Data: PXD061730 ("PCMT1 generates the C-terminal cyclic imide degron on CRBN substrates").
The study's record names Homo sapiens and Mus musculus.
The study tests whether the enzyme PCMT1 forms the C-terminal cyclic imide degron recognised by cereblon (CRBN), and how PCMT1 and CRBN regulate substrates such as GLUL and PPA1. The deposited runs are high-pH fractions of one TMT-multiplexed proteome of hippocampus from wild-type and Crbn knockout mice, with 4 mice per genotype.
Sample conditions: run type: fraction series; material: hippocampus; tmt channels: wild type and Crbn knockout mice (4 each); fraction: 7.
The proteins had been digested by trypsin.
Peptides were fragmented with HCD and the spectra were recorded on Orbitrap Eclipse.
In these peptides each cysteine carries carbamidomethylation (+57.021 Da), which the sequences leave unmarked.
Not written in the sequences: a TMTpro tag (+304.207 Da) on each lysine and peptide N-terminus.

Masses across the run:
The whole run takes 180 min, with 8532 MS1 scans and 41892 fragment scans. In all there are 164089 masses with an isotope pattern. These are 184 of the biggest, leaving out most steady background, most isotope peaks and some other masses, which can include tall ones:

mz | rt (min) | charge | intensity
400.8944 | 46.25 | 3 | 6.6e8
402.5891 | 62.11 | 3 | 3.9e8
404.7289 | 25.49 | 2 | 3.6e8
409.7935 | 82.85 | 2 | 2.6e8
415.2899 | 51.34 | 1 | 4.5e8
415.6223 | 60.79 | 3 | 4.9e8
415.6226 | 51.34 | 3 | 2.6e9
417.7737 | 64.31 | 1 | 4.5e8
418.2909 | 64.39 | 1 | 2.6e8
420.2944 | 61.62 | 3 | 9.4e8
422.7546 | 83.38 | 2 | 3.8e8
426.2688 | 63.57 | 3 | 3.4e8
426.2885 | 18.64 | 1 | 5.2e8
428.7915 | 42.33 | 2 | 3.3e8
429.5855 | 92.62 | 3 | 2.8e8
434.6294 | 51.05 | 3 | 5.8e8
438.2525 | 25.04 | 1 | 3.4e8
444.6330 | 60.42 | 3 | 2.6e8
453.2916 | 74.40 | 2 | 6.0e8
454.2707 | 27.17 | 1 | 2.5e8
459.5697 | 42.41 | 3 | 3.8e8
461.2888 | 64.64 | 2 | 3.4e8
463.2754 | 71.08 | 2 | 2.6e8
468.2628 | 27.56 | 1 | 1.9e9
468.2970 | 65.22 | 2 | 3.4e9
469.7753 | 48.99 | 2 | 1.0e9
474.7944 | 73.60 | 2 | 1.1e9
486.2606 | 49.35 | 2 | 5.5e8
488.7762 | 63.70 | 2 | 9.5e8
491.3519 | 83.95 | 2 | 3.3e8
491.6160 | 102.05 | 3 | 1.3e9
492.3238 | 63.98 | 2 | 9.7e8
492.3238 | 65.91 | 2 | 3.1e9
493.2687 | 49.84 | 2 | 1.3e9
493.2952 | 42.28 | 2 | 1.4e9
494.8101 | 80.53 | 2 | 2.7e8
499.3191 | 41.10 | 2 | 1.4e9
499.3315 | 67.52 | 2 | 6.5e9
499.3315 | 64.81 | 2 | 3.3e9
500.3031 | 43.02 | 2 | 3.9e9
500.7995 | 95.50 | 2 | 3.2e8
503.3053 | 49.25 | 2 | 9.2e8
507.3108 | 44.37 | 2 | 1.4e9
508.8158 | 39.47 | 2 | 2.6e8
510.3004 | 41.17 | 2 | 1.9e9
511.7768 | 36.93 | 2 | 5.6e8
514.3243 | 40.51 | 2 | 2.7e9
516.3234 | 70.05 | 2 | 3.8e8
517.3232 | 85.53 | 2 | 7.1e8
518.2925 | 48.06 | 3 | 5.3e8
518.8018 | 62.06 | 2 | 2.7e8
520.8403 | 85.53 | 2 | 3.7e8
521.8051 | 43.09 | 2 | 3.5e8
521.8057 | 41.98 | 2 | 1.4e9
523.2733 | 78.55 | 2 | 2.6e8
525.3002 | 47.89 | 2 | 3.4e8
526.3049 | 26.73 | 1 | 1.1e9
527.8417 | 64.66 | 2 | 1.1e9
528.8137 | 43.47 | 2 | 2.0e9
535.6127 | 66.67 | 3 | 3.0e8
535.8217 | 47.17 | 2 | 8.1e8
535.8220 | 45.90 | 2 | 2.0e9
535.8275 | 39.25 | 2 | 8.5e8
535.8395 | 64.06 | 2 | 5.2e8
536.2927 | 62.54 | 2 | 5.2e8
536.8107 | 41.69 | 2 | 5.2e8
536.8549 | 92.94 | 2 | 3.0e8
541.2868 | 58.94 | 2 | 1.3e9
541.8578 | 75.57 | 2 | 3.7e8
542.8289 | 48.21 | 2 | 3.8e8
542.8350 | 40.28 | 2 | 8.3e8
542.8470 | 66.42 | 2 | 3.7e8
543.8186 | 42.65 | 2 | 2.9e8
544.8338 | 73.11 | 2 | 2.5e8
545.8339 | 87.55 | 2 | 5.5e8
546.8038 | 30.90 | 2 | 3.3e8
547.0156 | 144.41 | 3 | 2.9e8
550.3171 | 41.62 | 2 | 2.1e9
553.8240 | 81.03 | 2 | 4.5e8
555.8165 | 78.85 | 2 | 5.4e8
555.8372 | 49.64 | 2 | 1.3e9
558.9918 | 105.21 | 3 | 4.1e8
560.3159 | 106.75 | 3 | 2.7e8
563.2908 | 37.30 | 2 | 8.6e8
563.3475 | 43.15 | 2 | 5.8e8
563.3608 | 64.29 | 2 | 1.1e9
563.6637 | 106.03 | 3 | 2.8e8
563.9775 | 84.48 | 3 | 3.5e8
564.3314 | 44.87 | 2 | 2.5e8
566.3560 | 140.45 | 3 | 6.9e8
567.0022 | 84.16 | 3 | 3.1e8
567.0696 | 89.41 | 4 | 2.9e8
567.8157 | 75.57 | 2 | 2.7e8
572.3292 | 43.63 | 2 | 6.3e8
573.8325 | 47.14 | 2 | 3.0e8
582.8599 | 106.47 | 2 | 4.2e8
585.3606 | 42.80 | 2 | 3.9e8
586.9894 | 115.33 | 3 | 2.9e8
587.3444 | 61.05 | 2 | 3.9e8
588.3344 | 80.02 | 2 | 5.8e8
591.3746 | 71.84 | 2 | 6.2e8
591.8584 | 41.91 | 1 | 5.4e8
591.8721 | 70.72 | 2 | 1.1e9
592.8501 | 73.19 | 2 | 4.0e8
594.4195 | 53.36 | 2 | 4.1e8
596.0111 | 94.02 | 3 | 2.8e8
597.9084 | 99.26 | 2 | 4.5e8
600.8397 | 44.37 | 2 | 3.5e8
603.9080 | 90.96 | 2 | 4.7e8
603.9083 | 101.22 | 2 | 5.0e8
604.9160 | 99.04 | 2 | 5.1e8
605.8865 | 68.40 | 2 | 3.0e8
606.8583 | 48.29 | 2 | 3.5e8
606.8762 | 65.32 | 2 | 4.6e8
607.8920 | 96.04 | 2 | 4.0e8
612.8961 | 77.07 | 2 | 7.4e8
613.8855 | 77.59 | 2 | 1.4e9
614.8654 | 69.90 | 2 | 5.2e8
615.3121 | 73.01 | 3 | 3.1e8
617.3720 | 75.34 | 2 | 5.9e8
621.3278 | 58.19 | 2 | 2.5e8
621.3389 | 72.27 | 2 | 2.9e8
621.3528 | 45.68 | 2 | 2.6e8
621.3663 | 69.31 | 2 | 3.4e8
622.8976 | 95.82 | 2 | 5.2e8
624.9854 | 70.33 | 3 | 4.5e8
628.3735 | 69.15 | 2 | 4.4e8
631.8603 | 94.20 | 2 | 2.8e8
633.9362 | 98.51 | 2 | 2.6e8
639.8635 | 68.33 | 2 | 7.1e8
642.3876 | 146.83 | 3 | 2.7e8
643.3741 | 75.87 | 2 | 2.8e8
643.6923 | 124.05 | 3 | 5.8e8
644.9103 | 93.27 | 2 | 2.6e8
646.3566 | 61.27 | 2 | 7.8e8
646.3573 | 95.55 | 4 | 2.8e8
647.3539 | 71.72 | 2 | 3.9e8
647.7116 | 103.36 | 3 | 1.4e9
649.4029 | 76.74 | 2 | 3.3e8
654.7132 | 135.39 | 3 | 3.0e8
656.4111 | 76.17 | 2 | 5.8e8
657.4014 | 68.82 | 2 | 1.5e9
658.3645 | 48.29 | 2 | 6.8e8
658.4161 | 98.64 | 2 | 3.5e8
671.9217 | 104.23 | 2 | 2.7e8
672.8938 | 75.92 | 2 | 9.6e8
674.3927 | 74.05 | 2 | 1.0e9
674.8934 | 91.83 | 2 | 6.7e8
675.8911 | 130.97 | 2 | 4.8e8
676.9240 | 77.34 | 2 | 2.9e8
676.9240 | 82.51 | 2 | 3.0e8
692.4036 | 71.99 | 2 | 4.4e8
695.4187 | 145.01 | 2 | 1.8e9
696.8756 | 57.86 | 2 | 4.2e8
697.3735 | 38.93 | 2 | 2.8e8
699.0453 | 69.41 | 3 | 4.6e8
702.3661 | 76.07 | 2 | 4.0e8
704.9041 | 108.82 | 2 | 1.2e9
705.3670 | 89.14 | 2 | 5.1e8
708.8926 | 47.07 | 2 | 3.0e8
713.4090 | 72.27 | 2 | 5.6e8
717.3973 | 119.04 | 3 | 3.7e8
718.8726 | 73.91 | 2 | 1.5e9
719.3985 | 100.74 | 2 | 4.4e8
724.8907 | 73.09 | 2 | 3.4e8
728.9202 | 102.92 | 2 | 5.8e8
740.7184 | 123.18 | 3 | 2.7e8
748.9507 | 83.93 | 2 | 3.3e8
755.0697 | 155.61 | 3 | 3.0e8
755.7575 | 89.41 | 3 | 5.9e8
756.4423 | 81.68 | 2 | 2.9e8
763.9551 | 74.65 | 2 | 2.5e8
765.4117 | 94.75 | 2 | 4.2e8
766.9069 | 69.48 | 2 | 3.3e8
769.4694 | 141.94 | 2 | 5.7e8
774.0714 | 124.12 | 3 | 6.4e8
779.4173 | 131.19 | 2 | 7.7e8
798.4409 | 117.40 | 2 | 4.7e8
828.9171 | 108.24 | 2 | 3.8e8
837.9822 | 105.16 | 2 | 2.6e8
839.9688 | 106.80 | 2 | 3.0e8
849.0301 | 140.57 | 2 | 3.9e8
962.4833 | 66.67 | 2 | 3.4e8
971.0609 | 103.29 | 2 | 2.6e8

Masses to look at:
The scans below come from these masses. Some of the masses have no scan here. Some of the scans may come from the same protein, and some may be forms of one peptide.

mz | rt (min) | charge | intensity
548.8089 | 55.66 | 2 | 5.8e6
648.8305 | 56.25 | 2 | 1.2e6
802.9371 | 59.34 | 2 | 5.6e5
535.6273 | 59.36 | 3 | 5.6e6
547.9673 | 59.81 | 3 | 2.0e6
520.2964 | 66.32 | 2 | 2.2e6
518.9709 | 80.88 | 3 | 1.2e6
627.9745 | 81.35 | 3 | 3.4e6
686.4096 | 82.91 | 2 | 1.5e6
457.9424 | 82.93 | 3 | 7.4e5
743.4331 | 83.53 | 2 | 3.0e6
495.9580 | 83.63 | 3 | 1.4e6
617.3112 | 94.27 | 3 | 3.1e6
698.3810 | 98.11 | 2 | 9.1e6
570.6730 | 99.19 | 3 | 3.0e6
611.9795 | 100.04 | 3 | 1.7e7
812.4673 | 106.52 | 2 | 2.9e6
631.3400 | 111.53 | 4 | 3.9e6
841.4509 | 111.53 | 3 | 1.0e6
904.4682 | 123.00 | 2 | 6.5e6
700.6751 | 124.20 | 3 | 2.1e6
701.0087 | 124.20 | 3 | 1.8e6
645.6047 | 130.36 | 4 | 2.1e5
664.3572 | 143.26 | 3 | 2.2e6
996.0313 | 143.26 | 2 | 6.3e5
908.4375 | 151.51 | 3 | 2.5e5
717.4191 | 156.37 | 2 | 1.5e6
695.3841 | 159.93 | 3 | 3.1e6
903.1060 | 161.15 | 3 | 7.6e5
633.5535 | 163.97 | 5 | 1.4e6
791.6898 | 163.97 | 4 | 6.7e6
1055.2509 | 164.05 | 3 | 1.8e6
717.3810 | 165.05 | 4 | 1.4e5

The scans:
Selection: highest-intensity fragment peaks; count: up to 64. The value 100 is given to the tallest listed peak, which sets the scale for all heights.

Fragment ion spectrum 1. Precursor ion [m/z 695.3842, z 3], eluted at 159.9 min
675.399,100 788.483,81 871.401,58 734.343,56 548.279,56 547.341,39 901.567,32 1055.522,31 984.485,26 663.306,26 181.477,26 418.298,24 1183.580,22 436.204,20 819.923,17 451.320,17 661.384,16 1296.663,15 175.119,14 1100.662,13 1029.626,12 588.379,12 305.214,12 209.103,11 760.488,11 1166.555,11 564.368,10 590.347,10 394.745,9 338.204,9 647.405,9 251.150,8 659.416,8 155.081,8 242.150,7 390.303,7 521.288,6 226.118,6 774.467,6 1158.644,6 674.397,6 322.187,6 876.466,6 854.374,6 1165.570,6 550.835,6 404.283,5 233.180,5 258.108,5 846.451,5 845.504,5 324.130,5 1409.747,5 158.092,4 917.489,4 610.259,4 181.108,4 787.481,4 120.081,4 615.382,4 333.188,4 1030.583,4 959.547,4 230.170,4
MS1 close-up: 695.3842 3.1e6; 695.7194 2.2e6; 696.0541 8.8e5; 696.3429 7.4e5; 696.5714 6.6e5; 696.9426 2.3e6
Peak assignments:
- 158.092: y1-17
- 175.119: y1
- 181.108: internal HA-28
- 209.103: internal HA
- 242.150: internal QL
- 251.150: internal LH
- 258.108: internal EQ
- 305.214: cleaved tag
- 322.187: internal ALH
- 324.130: internal HAD
- 333.188: y3
- 390.303: a1
- 418.298: b1
- 436.204: y8^2
- 547.341: b2
- 548.279: y5
- 647.405: a3
- 663.306: y6
- 675.399: b3
- 734.343: y7
- 760.488: a4
- 788.483: b4
- 854.374: y8-17
- 871.401: y8
- 901.567: b5
- 984.485: y9
- 1029.626: b6
- 1055.522: y10
- 1100.662: b7
- 1165.570: y11-18
- 1166.555: y11-17
- 1183.580: y11
- 1296.663: y12
- 1409.747: y13
Assignment: LEQLLQALHADSQASR
Estimated probability: 0.99
Source protein: Diacylglycerol kinase eta (Dgkh, D3YXJ0)

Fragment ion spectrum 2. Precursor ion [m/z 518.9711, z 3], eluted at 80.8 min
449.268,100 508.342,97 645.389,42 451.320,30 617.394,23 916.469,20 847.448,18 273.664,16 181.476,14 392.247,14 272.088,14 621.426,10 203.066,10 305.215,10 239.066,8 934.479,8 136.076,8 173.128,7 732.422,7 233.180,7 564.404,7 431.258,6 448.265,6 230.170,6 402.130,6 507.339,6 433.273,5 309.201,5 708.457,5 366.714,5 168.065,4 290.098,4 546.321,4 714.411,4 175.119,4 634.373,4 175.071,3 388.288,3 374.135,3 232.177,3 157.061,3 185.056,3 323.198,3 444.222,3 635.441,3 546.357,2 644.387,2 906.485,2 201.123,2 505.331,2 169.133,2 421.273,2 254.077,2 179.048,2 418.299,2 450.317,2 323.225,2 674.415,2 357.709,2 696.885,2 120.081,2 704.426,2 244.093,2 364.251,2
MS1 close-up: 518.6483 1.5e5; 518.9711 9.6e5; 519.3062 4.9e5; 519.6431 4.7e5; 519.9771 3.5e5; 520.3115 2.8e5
Peak assignments:
- 173.128: internal SL-28
- 175.071: internal SD-28
- 185.056: internal SD-18
- 201.123: internal SL
- 203.066: internal SD
- 272.088: internal SDS-18
- 290.098: internal SDS
- 305.215: cleaved tag
- 364.251: a1
- 392.247: b1
- 421.273: a2
- 431.258: b2-18
- 449.268: b2
- 451.320: y1
- 508.342: y2
- 546.321: b3
- 617.394: a4
- 621.426: y3
- 645.389: b4
- 704.426: a5
- 708.457: y4
- 714.411: b5-18
- 732.422: b5
- 847.448: b6
- 906.485: a7
- 916.469: b7-18
- 934.479: b7
Assignment: SGPVSDSLGK
Estimated probability: 0.99
Source protein: Death-inducer obliterator 1 (Dido1, Q8C9B9)

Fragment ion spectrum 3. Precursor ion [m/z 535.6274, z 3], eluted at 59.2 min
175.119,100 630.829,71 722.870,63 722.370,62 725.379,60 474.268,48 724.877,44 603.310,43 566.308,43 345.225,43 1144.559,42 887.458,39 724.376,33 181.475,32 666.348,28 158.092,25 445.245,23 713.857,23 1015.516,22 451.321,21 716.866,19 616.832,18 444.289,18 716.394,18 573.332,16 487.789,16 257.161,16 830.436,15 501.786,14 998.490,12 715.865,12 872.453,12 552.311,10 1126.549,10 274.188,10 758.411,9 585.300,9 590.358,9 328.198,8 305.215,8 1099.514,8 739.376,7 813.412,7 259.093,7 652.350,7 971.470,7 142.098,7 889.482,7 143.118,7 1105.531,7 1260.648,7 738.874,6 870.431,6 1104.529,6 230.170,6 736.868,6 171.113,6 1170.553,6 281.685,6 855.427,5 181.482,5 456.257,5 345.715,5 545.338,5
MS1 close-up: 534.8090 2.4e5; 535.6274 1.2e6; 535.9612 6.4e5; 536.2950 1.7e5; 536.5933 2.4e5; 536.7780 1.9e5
Peak assignments:
- 143.118: internal AV-28
- 158.092: y1-17
- 171.113: internal AV
- 175.119: y1
- 257.161: y2-17
- 259.093: internal EE
- 274.188: y2
- 305.215: cleaved tag
- 328.198: y3-17
- 345.225: y3
- 445.245: b5^2
- 456.257: y4-18
- 474.268: y4
- 501.786: b6^2
- 566.308: b7^2
- 573.332: b2-17
- 585.300: y5-18
- 590.358: b2
- 603.310: y5
- 630.829: b8^2
- 666.348: b9^2
- 716.394: y6
- 758.411: b4-17
- 813.412: y7-17
- 830.436: y7
- 870.431: y8-17
- 872.453: b5-17
- 887.458: y8
- 889.482: b5
- 998.490: y9-17
- 1015.516: y9
- 1126.549: y10-18
- 1144.559: y10
- 1260.648: b8
Assignment: REQGNIEEAVR
Estimated probability: 0.99
Source protein: UDP-N-acetylglucosamine--peptide N-acetylglucosaminyltransferase 110 kDa subunit (Ogt, Q8CGY8)

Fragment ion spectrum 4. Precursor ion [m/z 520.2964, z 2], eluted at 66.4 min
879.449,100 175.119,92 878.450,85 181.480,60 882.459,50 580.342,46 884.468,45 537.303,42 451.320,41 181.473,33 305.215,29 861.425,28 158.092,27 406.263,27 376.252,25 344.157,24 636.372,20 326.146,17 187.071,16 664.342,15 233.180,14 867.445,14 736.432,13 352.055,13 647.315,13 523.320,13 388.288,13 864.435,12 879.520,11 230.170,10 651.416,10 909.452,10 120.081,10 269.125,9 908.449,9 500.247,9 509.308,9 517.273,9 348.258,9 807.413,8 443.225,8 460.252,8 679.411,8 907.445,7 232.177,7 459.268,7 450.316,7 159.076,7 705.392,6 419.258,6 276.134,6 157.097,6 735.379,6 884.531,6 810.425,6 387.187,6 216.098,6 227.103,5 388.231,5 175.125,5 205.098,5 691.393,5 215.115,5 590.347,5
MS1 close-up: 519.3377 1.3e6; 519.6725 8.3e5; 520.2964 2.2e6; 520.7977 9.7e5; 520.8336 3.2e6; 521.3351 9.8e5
Peak assignments:
- 120.081: imm. F
- 158.092: y1-17
- 175.119: y1
- 305.215: cleaved tag
- 344.157: y3-17
- 348.258: a1
- 376.252: b1
- 443.225: y4-17
- 460.252: y4
- 500.247: y5-17
- 517.273: y5
- 523.320: b2
- 580.342: b3
- 647.315: y6-17
- 651.416: a4
- 664.342: y6
- 679.411: b4
- 736.432: b5
Assignment: AFGVGER
Estimated probability: 0.99
Source protein: Transcription factor Gibbin (Ahdc1, Q6PAL7)

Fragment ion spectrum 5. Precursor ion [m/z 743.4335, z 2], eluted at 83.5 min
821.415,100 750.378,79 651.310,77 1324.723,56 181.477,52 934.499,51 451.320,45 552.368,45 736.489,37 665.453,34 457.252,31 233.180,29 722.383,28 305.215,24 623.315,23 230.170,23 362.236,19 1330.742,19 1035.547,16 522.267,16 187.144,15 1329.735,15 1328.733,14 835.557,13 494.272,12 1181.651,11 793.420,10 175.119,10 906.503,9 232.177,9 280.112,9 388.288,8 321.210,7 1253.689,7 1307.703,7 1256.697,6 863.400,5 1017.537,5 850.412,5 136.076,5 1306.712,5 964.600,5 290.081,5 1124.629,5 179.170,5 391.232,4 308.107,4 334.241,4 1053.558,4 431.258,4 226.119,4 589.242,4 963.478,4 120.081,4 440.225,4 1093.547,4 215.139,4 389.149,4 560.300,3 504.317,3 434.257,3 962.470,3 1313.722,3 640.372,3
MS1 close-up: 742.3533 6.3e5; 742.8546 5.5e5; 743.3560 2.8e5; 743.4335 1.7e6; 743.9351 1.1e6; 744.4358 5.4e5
Peak assignments:
- 187.144: internal LT-28
- 215.139: internal LT
- 290.081: internal CE
- 305.215: cleaved tag
- 334.241: a1
- 362.236: b1
- 389.149: internal CEV
- 451.320: y1
- 494.272: a2
- 522.267: b2
- 552.368: y2
- 623.315: a3
- 651.310: b3
- 665.453: y3
- 722.383: a4
- 736.489: y4
- 750.378: b4
- 793.420: a5
- 821.415: b5
- 835.557: y5
- 906.503: a6
- 934.499: b6
- 964.600: y6
- 1017.537: b7-18
- 1035.547: b7
- 1124.629: y7
Assignment: GCEVALTK
Estimated probability: 0.99
Source protein: MKIAA0743 protein (mKIAA0743, Q6ZQ56)

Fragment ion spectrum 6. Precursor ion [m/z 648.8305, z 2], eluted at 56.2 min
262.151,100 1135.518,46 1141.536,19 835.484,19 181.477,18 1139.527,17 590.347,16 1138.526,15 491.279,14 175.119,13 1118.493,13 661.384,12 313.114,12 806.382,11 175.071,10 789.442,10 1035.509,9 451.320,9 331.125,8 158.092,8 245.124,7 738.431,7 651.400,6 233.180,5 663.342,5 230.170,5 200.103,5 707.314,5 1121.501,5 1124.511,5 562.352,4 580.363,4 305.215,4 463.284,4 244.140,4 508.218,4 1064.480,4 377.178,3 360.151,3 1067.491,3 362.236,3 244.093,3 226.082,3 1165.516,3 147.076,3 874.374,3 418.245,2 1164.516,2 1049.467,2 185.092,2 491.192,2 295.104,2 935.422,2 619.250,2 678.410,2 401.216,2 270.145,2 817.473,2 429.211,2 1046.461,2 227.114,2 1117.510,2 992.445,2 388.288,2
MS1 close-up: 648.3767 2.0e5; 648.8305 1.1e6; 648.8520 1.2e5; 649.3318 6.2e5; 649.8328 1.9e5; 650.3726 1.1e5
Peak assignments:
- 158.092: y1-17
- 175.119: y1
- 200.103: internal AQ
- 244.140: y2-18
- 245.124: y2-17
- 262.151: y2
- 305.215: cleaved tag
- 360.151: y3-17
- 362.236: b1
- 377.178: y3
- 463.284: a2
- 491.192: y4-17
- 491.279: b2
- 508.218: y4
- 562.352: a3
- 590.347: b3
- 619.250: y5-17
- 661.384: b4
- 707.314: y6
- 789.442: b5
- 806.382: y7
- 935.422: y8
- 1035.509: b7
Assignment: GEVAQMDSR
Estimated probability: 0.99
Source protein: Consortin (Cnst, Q8CBC4)

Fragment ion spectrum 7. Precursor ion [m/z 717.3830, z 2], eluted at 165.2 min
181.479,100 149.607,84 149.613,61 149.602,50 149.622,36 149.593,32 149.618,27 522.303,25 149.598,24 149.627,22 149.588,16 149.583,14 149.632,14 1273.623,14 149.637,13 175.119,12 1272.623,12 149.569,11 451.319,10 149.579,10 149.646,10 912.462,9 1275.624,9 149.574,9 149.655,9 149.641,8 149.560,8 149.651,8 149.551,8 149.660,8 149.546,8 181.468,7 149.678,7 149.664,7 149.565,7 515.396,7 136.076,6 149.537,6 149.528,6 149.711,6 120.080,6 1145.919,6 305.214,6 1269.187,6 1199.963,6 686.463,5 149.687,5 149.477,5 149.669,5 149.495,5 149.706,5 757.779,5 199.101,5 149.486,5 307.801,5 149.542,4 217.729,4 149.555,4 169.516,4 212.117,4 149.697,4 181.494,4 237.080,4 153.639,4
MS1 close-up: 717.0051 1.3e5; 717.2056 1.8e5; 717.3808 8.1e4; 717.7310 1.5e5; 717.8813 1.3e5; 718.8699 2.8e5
Peak assignments: none made
Assignment: no reliable match

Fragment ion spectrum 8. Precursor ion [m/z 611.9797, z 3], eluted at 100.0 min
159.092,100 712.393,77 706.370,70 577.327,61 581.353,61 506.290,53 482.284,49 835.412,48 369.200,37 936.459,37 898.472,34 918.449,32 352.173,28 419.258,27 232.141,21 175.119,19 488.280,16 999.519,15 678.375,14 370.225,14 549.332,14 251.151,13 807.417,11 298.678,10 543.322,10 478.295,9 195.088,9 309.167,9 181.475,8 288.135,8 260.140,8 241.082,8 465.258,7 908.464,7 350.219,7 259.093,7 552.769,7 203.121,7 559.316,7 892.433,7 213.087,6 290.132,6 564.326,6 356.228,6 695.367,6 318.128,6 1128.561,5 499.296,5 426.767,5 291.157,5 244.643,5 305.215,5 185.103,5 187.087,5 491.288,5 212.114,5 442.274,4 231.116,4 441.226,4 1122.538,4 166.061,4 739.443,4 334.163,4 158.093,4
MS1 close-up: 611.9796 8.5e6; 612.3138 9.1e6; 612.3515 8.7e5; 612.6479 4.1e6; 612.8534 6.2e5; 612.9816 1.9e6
Peak assignments:
- 158.093: y1-17
- 159.092: imm. W
- 175.119: y1
- 185.103: y3^2
- 195.088: internal HG
- 203.121: internal MV-28
- 231.116: internal MV
- 232.141: y2
- 241.082: internal EE-18
- 251.151: internal IH
- 259.093: internal EE
- 260.140: internal TW-28
- 288.135: internal TW
- 290.132: internal WM-28
- 305.215: cleaved tag
- 318.128: internal WM
- 350.219: internal VIH
- 352.173: y3-17
- 369.200: y3
- 419.258: b1
- 441.226: y7-17^2
- 465.258: y4-17
- 478.295: a2
- 482.284: y4
- 488.280: b2-18
- 506.290: b2
- 549.332: a3
- 559.316: b3-18
- 564.326: y5-17
- 577.327: b3
- 581.353: y5
- 678.375: a4
- 695.367: y6-17
- 706.370: b4
- 712.393: y6
- 807.417: a5
- 835.412: b5
- 898.472: y7
- 908.464: a6
- 918.449: b6-18
- 936.459: b6
- 999.519: y8
- 1122.538: b7
- 1128.561: y9
Assignment: NSAEETWMVIHGR
Estimated probability: 0.99
Source protein: Cytochrome b5 type B (Cyb5b, Q9CQX2)

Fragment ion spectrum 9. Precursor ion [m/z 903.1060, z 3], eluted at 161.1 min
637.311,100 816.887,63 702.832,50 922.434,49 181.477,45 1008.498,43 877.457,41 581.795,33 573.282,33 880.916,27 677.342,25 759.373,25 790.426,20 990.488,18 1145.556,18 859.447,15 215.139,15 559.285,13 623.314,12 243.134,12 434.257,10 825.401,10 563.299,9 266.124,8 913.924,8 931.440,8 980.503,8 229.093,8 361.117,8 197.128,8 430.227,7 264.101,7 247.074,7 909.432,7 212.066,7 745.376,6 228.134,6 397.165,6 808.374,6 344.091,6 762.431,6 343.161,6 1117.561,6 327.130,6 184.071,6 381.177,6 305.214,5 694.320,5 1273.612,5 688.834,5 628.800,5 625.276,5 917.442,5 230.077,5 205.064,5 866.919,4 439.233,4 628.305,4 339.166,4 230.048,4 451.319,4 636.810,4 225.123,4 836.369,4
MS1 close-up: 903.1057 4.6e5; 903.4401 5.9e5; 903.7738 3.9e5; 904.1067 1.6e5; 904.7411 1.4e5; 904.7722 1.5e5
Peak assignments:
- 197.128: internal TL-18
- 215.139: internal TL
- 225.123: internal LE-18
- 228.134: internal NL
- 229.093: internal NN
- 243.134: internal LE
- 247.074: y2-17
- 264.101: y2
- 266.124: internal HQ
- 305.214: cleaved tag
- 361.117: y3-17
- 397.165: internal MHQ
- 434.257: b1
- 563.299: b2
- 573.282: b7^2
- 628.305: b8-18^2
- 628.800: b8-17^2
- 637.311: b8^2
- 677.342: b3
- 694.320: b9-17^2
- 702.832: b9^2
- 759.373: b10^2
- 762.431: a4
- 790.426: b4
- 808.374: b11-17^2
- 816.887: b11^2
- 859.447: b5-18
- 877.457: b5
- 880.916: b12^2
- 922.434: b13-18^2
- 931.440: b13^2
- 980.503: a6
- 990.488: b6-18
- 1008.498: b6
- 1117.561: a7
- 1145.556: b7
- 1273.612: b8
Assignment: EENLSMHQMLDQTLLELNNM
Estimated probability: 0.99
Source protein: Tropomyosin 1, alpha (Tpm1, F8WID5)

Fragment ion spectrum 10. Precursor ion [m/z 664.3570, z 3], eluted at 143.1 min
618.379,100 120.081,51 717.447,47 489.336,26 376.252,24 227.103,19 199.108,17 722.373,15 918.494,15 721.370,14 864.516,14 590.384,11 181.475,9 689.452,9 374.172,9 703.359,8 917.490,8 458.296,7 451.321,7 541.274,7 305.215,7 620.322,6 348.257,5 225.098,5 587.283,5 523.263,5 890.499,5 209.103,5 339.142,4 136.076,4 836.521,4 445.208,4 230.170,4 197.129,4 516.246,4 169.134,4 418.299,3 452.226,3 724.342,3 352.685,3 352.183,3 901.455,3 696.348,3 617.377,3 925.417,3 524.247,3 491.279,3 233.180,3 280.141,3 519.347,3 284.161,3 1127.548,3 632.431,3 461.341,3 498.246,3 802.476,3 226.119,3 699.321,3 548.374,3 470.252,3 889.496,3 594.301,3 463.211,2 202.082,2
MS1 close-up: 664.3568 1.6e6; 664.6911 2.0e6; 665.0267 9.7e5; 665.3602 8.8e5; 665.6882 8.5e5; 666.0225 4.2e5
Peak assignments:
- 120.081: imm. F
- 199.108: internal PE-28
- 202.082: internal SN
- 209.103: internal AH
- 225.098: internal HS
- 227.103: internal PE
- 280.141: internal AAH
- 305.215: cleaved tag
- 339.142: internal HSN
- 348.257: a1
- 374.172: internal FPE
- 376.252: b1
- 445.208: internal PEFA
- 452.226: internal HSNL
- 461.341: a2
- 489.336: b2
- 516.246: internal PEFAA
- 523.263: y5-18
- 524.247: y5-17
- 541.274: y5
- 587.283: internal PEFAAA
- 590.384: a3
- 594.301: y6-18
- 618.379: b3
- 689.452: a4
- 717.447: b4
- 836.521: a5
- 864.516: b5
- 901.455: y9
- 1127.548: y11
Assignment: ALEVFPEFAAAHSNLA
Estimated probability: 0.90
Source protein: UDP-N-acetylglucosamine--peptide N-acetylglucosaminyltransferase 110 kDa subunit (Ogt, Q8CGY8)

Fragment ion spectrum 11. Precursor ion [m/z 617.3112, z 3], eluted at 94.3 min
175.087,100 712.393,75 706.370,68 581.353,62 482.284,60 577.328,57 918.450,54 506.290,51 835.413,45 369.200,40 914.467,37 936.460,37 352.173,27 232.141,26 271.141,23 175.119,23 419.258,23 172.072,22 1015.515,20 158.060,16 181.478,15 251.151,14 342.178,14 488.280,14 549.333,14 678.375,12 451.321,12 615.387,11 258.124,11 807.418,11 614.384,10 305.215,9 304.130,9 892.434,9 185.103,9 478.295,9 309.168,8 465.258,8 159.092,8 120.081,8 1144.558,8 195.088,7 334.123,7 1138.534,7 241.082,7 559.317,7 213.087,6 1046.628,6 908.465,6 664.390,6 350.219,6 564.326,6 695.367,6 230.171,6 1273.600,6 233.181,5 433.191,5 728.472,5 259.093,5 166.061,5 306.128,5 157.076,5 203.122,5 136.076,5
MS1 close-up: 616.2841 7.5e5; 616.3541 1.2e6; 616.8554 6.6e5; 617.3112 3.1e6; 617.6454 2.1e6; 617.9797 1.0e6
Compared with scan 8, this peptide measures about 15.99 Da heavier. Recurring here: scan 8's b6, y1, y2, y3, y3^2, y4, y5 and y6. Shifted by that mass: that scan's b7 to 1138.534, y7 to 914.467, y8 to 1015.515, y9 to 1144.558.
Peak assignments:
- 159.092: imm. W
- 175.119: y1
- 185.103: y3^2
- 195.088: internal HG
- 232.141: y2
- 241.082: internal EE-18
- 251.151: internal IH
- 259.093: internal EE
- 304.130: internal TW(+15.99)
- 305.215: cleaved tag
- 306.128: internal W(+15.99)M-28
- 334.123: internal W(+15.99)M
- 350.219: internal VIH
- 352.173: y3-17
- 369.200: y3
- 419.258: b1
- 433.191: internal W(+15.99)MV
- 465.258: y4-17
- 478.295: a2
- 482.284: y4
- 488.280: b2-18
- 506.290: b2
- 549.333: a3
- 559.317: b3-18
- 564.326: y5-17
- 577.328: b3
- 581.353: y5
- 678.375: a4
- 695.367: y6-17
- 706.370: b4
- 712.393: y6
- 807.418: a5
- 835.413: b5
- 908.465: a6
- 914.467: y7
- 918.450: b6-18
- 936.460: b6
- 1015.515: y8
- 1138.534: b7
- 1144.558: y9
- 1273.600: y10
Assignment: NSAEETW(+15.99)MVIHGR
Estimated probability: 0.95
Source protein: Cytochrome b5 type B (Cyb5b, Q9CQX2)

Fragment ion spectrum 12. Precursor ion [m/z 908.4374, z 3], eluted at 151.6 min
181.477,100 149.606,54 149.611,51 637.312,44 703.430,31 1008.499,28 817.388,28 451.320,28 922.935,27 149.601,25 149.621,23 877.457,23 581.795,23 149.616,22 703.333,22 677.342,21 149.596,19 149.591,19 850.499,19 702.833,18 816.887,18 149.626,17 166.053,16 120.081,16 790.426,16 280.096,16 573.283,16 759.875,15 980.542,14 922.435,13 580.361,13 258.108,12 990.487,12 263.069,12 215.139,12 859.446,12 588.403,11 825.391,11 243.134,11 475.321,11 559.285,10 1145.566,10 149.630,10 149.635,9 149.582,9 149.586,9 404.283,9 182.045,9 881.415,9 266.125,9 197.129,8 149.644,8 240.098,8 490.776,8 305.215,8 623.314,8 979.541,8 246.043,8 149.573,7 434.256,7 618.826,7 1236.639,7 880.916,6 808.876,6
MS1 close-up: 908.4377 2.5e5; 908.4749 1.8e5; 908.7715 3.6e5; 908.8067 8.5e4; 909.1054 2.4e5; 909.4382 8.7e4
Relative to scan 9, this peptide measures about 15.99 Da heavier. The peaks in common include scan 9's b5, b6, b7, b7^2, b8^2, b9^2, b11^2 and b12^2. Moved by the same mass: scan 9's y2 to 280.096.
Peak assignments:
- 166.053: y1
- 263.069: y2-17
- 280.096: y2
- 305.215: cleaved tag
- 434.256: b1
- 573.283: b7^2
- 637.312: b8^2
- 677.342: b3
- 702.833: b9^2
- 703.333: b9^2+i
- 790.426: b4
- 816.887: b11^2
- 817.388: b11^2+i
- 859.446: b5-18
- 877.457: b5
- 880.916: b12^2
- 881.415: b12^2+i
- 922.435: b13-18^2
- 922.935: b13-17^2
- 990.487: b6-18
- 1008.499: b6
- 1145.566: b7
Assignment: EENLSMHQMLDQTLLELNNM(+15.99)
Estimated probability: 0.99
Source protein: Tropomyosin 1, alpha (Tpm1, F8WID5)

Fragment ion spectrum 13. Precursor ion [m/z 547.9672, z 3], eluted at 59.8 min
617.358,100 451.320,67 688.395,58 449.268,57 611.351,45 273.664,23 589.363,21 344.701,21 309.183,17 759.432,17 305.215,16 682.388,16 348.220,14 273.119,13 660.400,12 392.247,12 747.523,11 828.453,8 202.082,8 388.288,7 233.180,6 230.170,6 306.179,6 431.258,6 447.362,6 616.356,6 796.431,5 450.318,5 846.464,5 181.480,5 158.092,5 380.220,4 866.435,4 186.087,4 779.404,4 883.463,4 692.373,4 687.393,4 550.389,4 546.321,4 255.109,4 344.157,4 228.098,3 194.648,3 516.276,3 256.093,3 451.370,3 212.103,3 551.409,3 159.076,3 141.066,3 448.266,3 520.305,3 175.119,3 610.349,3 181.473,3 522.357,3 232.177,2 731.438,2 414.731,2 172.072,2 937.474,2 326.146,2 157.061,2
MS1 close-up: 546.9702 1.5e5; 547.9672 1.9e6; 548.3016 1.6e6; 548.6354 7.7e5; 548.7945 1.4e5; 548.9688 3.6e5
Peak assignments:
- 141.066: internal AS-18
- 158.092: internal NA-28
- 159.076: internal AS
- 186.087: internal NA
- 202.082: internal SN
- 255.109: internal ASN-18
- 273.119: internal ASN
- 305.215: cleaved tag
- 306.179: y2^2
- 344.157: internal AASN
- 392.247: b1
- 431.258: b2-18
- 449.268: b2
- 451.320: y1
- 546.321: b3
- 589.363: a4
- 611.351: y2
- 617.358: b4
- 660.400: a5
- 682.388: y3
- 688.395: b5
- 731.438: a6
- 759.432: b6
- 779.404: y4-17
- 796.431: y4
- 828.453: b7-18
- 846.464: b7
- 866.435: y5-17
- 883.463: y5
- 937.474: y6-17
Assignment: SGPAAASNACK
Estimated probability: 0.99
Source protein: Consortin (Cnst, Q8CBC4)

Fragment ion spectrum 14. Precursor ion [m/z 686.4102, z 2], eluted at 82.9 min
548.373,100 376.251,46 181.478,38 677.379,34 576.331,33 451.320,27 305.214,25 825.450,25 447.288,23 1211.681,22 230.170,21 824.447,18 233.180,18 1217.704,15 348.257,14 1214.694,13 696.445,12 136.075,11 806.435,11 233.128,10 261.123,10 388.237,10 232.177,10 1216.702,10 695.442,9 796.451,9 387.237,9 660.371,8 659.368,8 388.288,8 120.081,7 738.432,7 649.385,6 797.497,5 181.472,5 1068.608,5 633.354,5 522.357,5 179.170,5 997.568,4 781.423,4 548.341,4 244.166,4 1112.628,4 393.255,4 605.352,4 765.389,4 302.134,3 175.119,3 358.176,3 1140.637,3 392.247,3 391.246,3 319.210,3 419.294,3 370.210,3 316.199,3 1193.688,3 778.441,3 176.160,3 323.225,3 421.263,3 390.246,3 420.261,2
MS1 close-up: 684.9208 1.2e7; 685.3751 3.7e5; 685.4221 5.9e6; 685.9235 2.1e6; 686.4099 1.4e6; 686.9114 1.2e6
Peak assignments:
- 120.081: imm. F
- 302.134: internal AET
- 305.214: cleaved tag
- 348.257: a1
- 376.251: b1
- 419.294: a2
- 447.288: b2
- 451.320: y1
- 548.341: a3
- 548.373: y2
- 576.331: b3
- 649.385: a4
- 659.368: b4-18
- 677.379: b4
- 695.442: y3
- 796.451: a5
- 806.435: b5-18
- 824.447: b5
Assignment: AAETFPK
Estimated probability: 0.98
Source protein: Transcription factor Gibbin (Ahdc1, Q6PAL7)

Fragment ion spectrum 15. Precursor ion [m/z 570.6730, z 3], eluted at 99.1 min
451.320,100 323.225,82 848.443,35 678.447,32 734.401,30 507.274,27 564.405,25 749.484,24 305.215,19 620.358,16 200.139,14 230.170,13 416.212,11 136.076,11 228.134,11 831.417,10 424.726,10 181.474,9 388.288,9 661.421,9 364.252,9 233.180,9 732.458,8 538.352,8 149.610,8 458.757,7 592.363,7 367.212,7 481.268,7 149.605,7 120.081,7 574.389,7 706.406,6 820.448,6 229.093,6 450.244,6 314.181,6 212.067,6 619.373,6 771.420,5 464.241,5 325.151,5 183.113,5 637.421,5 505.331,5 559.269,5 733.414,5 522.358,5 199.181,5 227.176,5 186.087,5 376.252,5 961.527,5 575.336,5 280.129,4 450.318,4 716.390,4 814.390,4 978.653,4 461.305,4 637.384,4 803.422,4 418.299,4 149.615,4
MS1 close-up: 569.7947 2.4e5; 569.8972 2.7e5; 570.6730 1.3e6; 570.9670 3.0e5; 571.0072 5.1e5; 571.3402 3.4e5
Peak assignments:
- 186.087: internal AN
- 200.139: internal LN-28
- 228.134: internal LN
- 229.093: internal NN
- 305.215: cleaved tag
- 451.320: y1
- 507.274: b2
- 564.405: y2
- 592.363: a3
- 620.358: b3
- 661.421: y3-17
- 678.447: y3
- 706.406: a4
- 716.390: b4-18
- 732.458: y4-17
- 734.401: b4
- 749.484: y4
- 820.448: a5
- 831.417: b5-17
- 848.443: b5
- 961.527: b6
Assignment: DSLNNLANIK
Estimated probability: 0.99
Source protein: UDP-N-acetylglucosamine--peptide N-acetylglucosaminyltransferase 110 kDa subunit (Ogt, Q8CGY8)

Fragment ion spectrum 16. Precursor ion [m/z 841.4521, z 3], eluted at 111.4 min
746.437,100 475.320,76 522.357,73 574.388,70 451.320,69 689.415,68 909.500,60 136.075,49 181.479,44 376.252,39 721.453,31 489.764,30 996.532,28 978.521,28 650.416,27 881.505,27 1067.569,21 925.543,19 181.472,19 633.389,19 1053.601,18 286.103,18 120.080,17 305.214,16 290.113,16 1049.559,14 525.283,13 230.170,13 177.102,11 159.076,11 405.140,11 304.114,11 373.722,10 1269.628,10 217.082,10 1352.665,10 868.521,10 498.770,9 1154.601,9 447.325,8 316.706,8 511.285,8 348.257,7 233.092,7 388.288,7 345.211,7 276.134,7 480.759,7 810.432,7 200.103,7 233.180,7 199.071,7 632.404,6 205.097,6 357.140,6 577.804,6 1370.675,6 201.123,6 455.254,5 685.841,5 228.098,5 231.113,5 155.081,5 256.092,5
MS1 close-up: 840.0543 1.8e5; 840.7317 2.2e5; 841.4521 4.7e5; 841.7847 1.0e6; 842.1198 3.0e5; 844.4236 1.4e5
Peak assignments:
- 120.080: imm. F
- 136.075: imm. Y
- 159.076: internal SA
- 177.102: internal GF-28
- 199.071: internal DT-18
- 200.103: internal AQ
- 201.123: internal TV
- 205.097: internal GF
- 217.082: internal DT
- 276.134: internal AGF
- 286.103: internal SDT-18
- 304.114: internal SDT
- 305.214: cleaved tag
- 348.257: a1
- 376.252: b1
- 447.325: a2
- 451.320: y1
- 475.320: b2
- 522.357: y2
- 574.388: b3
- 632.404: y3-18
- 633.389: y3-17
- 650.416: y3
- 689.415: b4
- 721.453: y4
- 746.437: b5
- 868.521: y5
- 881.505: a6
- 909.500: b6
- 925.543: y6
- 978.521: b7-18
- 996.532: b7
- 1049.559: b8-18
- 1053.601: y8
- 1067.569: b8
- 1154.601: b9
- 1269.628: b10
- 1352.665: b11-18
- 1370.675: b11
Assignment: AVVN(+0.98)GYSASDTVGAGFAQAK
Estimated probability: 0.99
Source protein: Heat shock 70 kDa protein 12A (Hspa12a, Q8K0U4)

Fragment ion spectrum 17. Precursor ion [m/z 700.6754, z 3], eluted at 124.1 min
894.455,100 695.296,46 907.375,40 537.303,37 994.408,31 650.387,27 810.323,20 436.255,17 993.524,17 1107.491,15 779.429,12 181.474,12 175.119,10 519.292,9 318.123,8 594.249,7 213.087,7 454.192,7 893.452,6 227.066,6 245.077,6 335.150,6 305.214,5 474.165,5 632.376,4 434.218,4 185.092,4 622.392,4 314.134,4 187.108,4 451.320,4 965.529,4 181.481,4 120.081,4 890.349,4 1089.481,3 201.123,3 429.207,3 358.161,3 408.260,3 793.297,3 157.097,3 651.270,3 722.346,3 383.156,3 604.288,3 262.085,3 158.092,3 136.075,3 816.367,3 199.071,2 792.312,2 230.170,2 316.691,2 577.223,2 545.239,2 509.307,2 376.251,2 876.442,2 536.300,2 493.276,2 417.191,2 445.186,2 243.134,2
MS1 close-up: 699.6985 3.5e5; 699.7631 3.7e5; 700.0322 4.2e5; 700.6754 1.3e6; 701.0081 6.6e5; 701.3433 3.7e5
Peak assignments:
- 157.097: internal SP-28
- 158.092: y1-17
- 175.119: y1
- 185.092: internal SP
- 201.123: internal LS
- 213.087: internal PD
- 227.066: internal ED-18
- 243.134: internal IE
- 245.077: internal ED
- 262.085: internal TC
- 305.214: cleaved tag
- 314.134: internal PDT
- 318.123: y2-17
- 335.150: y2
- 358.161: internal IED
- 408.260: a1
- 417.191: y3-17
- 434.218: y3
- 436.255: b1
- 445.186: y7-18^2
- 454.192: y7^2
- 474.165: internal PDTC
- 509.307: a2
- 519.292: b2-18
- 537.303: b2
- 545.239: y9-18^2
- 577.223: y4-17
- 594.249: y4
- 622.392: a3
- 632.376: b3-18
- 650.387: b3
- 695.296: y5
- 779.429: b4
- 792.312: y6-18
- 793.297: y6-17
- 810.323: y6
- 876.442: b5-18
- 890.349: y7-17
- 894.455: b5
- 907.375: y7
- 965.529: a6
- 993.524: b6
- 994.408: y8
- 1089.481: y9-18
- 1107.491: y9
Assignment: MTIEDVLSPDTCVCR
Estimated probability: 0.99
Source protein: G-patch domain and KOW motifs-containing protein (Gpkow, Q56A08)

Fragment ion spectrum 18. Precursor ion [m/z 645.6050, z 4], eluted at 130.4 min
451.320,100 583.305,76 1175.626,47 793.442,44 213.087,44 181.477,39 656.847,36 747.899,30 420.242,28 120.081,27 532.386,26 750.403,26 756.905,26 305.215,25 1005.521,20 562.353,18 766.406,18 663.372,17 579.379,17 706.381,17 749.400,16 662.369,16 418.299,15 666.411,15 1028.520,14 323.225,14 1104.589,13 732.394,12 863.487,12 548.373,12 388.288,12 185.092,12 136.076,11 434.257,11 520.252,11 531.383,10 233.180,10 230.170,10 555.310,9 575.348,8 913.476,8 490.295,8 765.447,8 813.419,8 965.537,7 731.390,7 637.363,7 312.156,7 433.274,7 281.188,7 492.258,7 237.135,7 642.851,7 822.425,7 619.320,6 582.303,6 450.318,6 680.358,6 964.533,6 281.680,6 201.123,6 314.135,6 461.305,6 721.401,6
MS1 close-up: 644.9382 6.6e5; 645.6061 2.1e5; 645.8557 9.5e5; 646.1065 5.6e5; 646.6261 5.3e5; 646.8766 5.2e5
Peak assignments: none made
Assignment: no peptide assigned

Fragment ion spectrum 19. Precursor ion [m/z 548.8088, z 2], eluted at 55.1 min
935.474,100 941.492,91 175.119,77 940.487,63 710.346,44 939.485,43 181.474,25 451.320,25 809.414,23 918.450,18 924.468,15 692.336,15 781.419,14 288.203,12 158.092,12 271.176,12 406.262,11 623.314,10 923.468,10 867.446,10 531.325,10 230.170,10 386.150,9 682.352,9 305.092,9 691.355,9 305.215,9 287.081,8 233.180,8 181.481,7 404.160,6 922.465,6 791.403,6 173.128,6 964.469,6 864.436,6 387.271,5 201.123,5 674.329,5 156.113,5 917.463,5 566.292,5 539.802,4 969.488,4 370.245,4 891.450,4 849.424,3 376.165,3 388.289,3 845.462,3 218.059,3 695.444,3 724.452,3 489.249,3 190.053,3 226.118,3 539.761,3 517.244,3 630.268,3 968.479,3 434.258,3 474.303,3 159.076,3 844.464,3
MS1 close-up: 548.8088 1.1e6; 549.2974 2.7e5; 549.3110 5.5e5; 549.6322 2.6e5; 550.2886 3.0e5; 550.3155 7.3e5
Peak assignments:
- 158.092: y1-17
- 175.119: y1
- 271.176: y2-17
- 287.081: internal CGS-18
- 288.203: y2
- 305.092: internal CGS
- 305.215: cleaved tag
- 370.245: y3-17
- 387.271: y3
- 404.160: internal CGSV
- 406.262: b1
- 474.303: y4
- 531.325: y5
- 539.802: precursor-18^2
- 566.292: b2
- 623.314: b3
- 674.329: y6-17
- 682.352: a4
- 691.355: y6
- 692.336: b4-18
- 710.346: b4
- 781.419: a5
- 791.403: b5-18
- 809.414: b5
Assignment: TCGSVLR
Estimated probability: 0.99
Source protein: Diacylglycerol kinase eta (Dgkh, D3YXJ0) (or a close relative)

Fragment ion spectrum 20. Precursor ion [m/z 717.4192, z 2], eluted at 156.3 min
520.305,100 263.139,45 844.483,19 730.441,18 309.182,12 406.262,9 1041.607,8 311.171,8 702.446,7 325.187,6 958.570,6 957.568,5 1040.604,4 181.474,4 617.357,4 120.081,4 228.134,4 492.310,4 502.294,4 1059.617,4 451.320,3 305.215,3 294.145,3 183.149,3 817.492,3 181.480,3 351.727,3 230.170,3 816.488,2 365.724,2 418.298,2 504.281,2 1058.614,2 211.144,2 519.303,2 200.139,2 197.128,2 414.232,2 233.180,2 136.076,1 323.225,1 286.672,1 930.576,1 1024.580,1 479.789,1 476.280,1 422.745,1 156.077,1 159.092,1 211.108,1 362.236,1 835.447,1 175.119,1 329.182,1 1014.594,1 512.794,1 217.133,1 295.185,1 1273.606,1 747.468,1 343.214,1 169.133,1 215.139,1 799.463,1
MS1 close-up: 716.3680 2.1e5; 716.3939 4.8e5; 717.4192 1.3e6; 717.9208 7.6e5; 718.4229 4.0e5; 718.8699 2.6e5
Peak assignments:
- 120.081: imm. F
- 183.149: internal PL-28
- 197.128: internal IT-18
- 200.139: internal LN-28
- 211.144: internal PL
- 215.139: internal IT
- 228.134: internal LN
- 263.139: y2
- 305.215: cleaved tag
- 311.171: internal NIT-18
- 325.187: internal NPL
- 329.182: internal NIT
- 406.262: b1
- 492.310: a2
- 502.294: b2-18
- 520.305: b2
- 617.357: b3
- 702.446: a4
- 730.441: b4
- 799.463: y7-18
- 816.488: a5
- 844.483: b5
- 957.568: b6
- 958.570: b6+i
- 1040.604: b7-18
- 1058.614: b7
Assignment: TNPLNITLPF
Estimated probability: 0.99
Source protein: Heat shock 70 kDa protein 12A (Hspa12a, Q8K0U4)

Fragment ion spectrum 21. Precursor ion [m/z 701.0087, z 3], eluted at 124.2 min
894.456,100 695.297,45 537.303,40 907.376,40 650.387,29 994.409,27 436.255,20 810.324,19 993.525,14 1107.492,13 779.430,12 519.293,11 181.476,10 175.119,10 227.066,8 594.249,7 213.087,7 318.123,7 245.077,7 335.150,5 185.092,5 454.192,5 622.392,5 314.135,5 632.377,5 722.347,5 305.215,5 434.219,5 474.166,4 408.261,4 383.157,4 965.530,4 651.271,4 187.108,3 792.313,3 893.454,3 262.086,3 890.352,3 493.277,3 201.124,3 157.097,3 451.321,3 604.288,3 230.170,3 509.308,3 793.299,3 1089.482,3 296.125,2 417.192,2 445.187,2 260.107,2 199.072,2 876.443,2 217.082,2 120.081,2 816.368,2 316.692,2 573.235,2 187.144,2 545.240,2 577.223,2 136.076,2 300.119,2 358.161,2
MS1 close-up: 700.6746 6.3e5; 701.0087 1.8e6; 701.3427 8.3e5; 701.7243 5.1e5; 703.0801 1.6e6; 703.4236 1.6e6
Peak assignments:
- 157.097: internal SP-28
- 175.119: y1
- 185.092: internal SP
- 199.072: internal DT-18
- 201.124: internal LS
- 213.087: internal PD
- 217.082: internal DT
- 227.066: internal ED-18
- 245.077: internal ED
- 260.107: internal CV
- 262.086: internal TC
- 296.125: internal PDT-18
- 300.119: internal SPD
- 305.215: cleaved tag
- 314.135: internal PDT
- 318.123: y2-17
- 335.150: y2
- 358.161: internal IED
- 408.261: a1
- 417.192: y3-17
- 434.219: y3
- 436.255: b1
- 445.187: y7-18^2
- 454.192: y7^2
- 474.166: internal PDTC
- 509.308: a2
- 519.293: b2-18
- 537.303: b2
- 545.240: y9-18^2
- 573.235: internal PDTCV
- 577.223: y4-17
- 594.249: y4
- 622.392: a3
- 632.377: b3-18
- 650.387: b3
- 695.297: y5
- 779.430: b4
- 792.313: y6-18
- 793.299: y6-17
- 810.324: y6
- 876.443: b5-18
- 890.352: y7-17
- 894.456: b5
- 907.376: y7
- 965.530: a6
- 993.525: b6
- 994.409: y8
- 1089.482: y9-18
- 1107.492: y9
Assignment: MTIEDVLSPDTCVCR selected as M+1
Estimated probability: 0.99
Source protein: G-patch domain and KOW motifs-containing protein (Gpkow, Q56A08)

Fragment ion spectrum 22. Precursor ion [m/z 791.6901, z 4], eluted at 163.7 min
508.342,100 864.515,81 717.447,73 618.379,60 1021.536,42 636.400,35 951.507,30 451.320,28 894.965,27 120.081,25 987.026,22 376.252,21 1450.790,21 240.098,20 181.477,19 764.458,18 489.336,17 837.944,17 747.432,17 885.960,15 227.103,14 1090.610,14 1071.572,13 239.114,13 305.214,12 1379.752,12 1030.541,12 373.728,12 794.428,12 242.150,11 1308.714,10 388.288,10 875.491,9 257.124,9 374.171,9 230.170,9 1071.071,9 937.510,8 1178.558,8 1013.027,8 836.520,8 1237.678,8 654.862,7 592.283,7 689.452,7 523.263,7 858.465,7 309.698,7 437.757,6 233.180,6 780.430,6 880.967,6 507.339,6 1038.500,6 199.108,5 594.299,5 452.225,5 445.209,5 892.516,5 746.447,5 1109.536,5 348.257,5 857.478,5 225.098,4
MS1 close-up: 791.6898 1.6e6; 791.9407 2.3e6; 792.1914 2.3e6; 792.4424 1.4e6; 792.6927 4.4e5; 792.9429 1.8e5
Relative to scan 10, this peptide measures about 1172.68 Da heavier. The peaks in common include scan 10's b1, b2, b3, b4 and b5.
Peak assignments:
- 120.081: imm. F
- 199.108: internal PE-28
- 225.098: internal HS
- 227.103: internal PE
- 242.150: internal LQ
- 257.124: internal QQ
- 305.214: cleaved tag
- 348.257: a1
- 374.171: internal FPE
- 376.252: b1
- 445.209: internal PEFA
- 451.320: y1
- 452.225: internal HSNL
- 489.336: b2
- 508.342: y2
- 618.379: b3
- 636.400: y3
- 689.452: a4
- 717.447: b4
- 746.447: y4-18
- 747.432: y4-17
- 764.458: y4
- 794.428: b12^2
- 836.520: a5
- 837.944: b13^2
- 857.478: y13^2
- 864.515: b5
- 875.491: y5-17
- 885.960: b14-18^2
- 892.516: y5
- 894.965: b14^2
- 951.507: b15^2
- 987.026: b16^2
- 1021.536: b17-18^2
- 1030.541: b17^2
- 1071.071: b18-18^2
- 1071.572: b18-17^2
- 1090.610: b7
- 1237.678: b8
- 1308.714: b9
- 1379.752: b10
- 1450.790: b11
Assignment: ALEVFPEFAAAHSNLASVLQQQGK
Estimated probability: 0.99
Source protein: UDP-N-acetylglucosamine--peptide N-acetylglucosaminyltransferase 110 kDa subunit (Ogt, Q8CGY8)

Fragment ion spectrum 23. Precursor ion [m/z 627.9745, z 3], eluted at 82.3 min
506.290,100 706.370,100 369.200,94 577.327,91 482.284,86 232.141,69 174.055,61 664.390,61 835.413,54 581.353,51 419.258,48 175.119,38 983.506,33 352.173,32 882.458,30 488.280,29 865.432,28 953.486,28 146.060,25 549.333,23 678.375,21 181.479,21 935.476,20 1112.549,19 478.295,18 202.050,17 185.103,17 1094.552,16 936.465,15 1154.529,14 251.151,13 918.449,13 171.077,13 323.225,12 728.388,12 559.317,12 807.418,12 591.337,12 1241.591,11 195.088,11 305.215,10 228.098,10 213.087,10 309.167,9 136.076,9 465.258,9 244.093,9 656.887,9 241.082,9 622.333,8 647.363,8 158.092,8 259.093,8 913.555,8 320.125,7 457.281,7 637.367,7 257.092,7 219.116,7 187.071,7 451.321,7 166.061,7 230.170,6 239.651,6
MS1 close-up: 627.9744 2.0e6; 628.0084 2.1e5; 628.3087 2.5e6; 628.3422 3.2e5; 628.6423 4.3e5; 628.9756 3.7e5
Compared with scan 11, the neutral mass is about 31.99 Da heavier. Shared peaks include scan 11's b5, b6, y1, y2, y3, y3^2, y4 and y5.
Peak assignments:
- 158.092: y1-17
- 175.119: y1
- 185.103: y3^2
- 195.088: internal HG
- 232.141: y2
- 241.082: internal EE-18
- 251.151: internal IH
- 259.093: internal EE
- 305.215: cleaved tag
- 320.125: internal TW(+31.99)
- 352.173: y3-17
- 369.200: y3
- 419.258: b1
- 465.258: y4-17
- 478.295: a2
- 482.284: y4
- 488.280: b2-18
- 506.290: b2
- 549.333: a3
- 559.317: b3-18
- 577.327: b3
- 581.353: y5
- 664.390: y6-64
- 678.375: a4
- 706.370: b4
- 728.388: y6
- 807.418: a5
- 835.413: b5
- 882.458: y7-64
- 918.449: b6-18
- 936.465: b6
- 983.506: y8-64
- 1112.549: y9-64
- 1154.529: b7
- 1241.591: y10-64
Assignment: NSAEETW(+31.99)M(+15.99)VIHGR
Estimated probability: 0.90
Source protein: Cytochrome b5 type B (Cyb5b, Q9CQX2)

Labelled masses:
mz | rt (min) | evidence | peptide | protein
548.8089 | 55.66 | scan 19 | TCGSVLR | Dgkh (or a close relative)
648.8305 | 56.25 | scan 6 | GEVAQMDSR | Cnst
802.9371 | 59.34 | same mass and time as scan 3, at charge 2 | REQGNIEEAVR | Ogt
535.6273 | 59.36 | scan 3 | REQGNIEEAVR | Ogt
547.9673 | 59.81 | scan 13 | SGPAAASNACK | Cnst
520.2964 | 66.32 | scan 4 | AFGVGER | Ahdc1
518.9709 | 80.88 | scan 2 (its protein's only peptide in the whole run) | SGPVSDSLGK | Dido1 (rests on one peptide)
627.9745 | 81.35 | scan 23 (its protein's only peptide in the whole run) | NSAEETW(+31.99)M(+15.99)VIHGR | Cyb5b (rests on one peptide)
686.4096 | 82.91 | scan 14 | AAETFPK | Ahdc1
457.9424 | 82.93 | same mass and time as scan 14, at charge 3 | AAETFPK | Ahdc1
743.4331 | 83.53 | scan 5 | GCEVALTK | MKIAA0743 protein (Q6ZQ56)
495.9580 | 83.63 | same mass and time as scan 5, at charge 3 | GCEVALTK | MKIAA0743 protein (Q6ZQ56)
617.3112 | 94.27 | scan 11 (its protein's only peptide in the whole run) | NSAEETW(+15.99)MVIHGR | Cyb5b (rests on one peptide)
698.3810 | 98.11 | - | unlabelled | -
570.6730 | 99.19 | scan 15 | DSLNNLANIK | Ogt
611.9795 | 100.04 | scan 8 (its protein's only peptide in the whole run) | NSAEETWMVIHGR | Cyb5b (rests on one peptide)
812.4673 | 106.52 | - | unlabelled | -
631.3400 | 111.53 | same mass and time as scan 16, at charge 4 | AVVN(+0.98)GYSASDTVGAGFAQAK | Hspa12a
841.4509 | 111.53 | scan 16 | AVVN(+0.98)GYSASDTVGAGFAQAK | Hspa12a
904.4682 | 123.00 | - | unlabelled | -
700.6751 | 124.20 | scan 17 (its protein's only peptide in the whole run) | MTIEDVLSPDTCVCR | Gpkow (rests on one peptide)
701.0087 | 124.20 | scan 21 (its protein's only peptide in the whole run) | MTIEDVLSPDTCVCR selected as M+1 | Gpkow (rests on one peptide)
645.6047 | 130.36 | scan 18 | unlabelled | -
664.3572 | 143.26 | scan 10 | ALEVFPEFAAAHSNLA | Ogt
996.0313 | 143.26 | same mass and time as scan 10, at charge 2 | ALEVFPEFAAAHSNLA | Ogt
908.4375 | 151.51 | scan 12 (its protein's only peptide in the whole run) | EENLSMHQMLDQTLLELNNM(+15.99) | Tpm1 (rests on one peptide)
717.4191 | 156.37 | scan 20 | TNPLNITLPF | Hspa12a
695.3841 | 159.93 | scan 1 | LEQLLQALHADSQASR | Dgkh
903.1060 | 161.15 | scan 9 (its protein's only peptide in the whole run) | EENLSMHQMLDQTLLELNNM | Tpm1 (rests on one peptide)
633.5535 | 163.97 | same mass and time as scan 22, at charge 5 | ALEVFPEFAAAHSNLASVLQQQGK | Ogt
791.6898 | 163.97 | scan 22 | ALEVFPEFAAAHSNLASVLQQQGK | Ogt
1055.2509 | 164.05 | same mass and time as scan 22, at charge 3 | ALEVFPEFAAAHSNLASVLQQQGK | Ogt
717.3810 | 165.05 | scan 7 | unlabelled | -

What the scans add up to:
- Scans 1 and 19: 2 peptides of Diacylglycerol kinase eta (Dgkh, D3YXJ0). These scans cover residues 264-270 and 551-566 of its 1211 residues. 1 of the peptides could also come from a close relative.
- Scans 3, 10, 15 and 22: 4 peptides of UDP-N-acetylglucosamine--peptide N-acetylglucosaminyltransferase 110 kDa subunit (Ogt, Q8CGY8). These scans cover residues 328-348 and 353-376 of its 1046 residues.
- Scans 4 and 14: 2 peptides of Transcription factor Gibbin (Ahdc1, Q6PAL7). These scans cover residues 936-942 and 1325-1331 of its 1594 residues.
- Scans 6 and 13: 2 peptides of Consortin (Cnst, Q8CBC4). These scans cover residues 171-179 and 376-386 of its 711 residues.
- Scans 16 and 20: 2 peptides of Heat shock 70 kDa protein 12A (Hspa12a, Q8K0U4). These scans cover residues 261-280 and 398-407 of its 675 residues.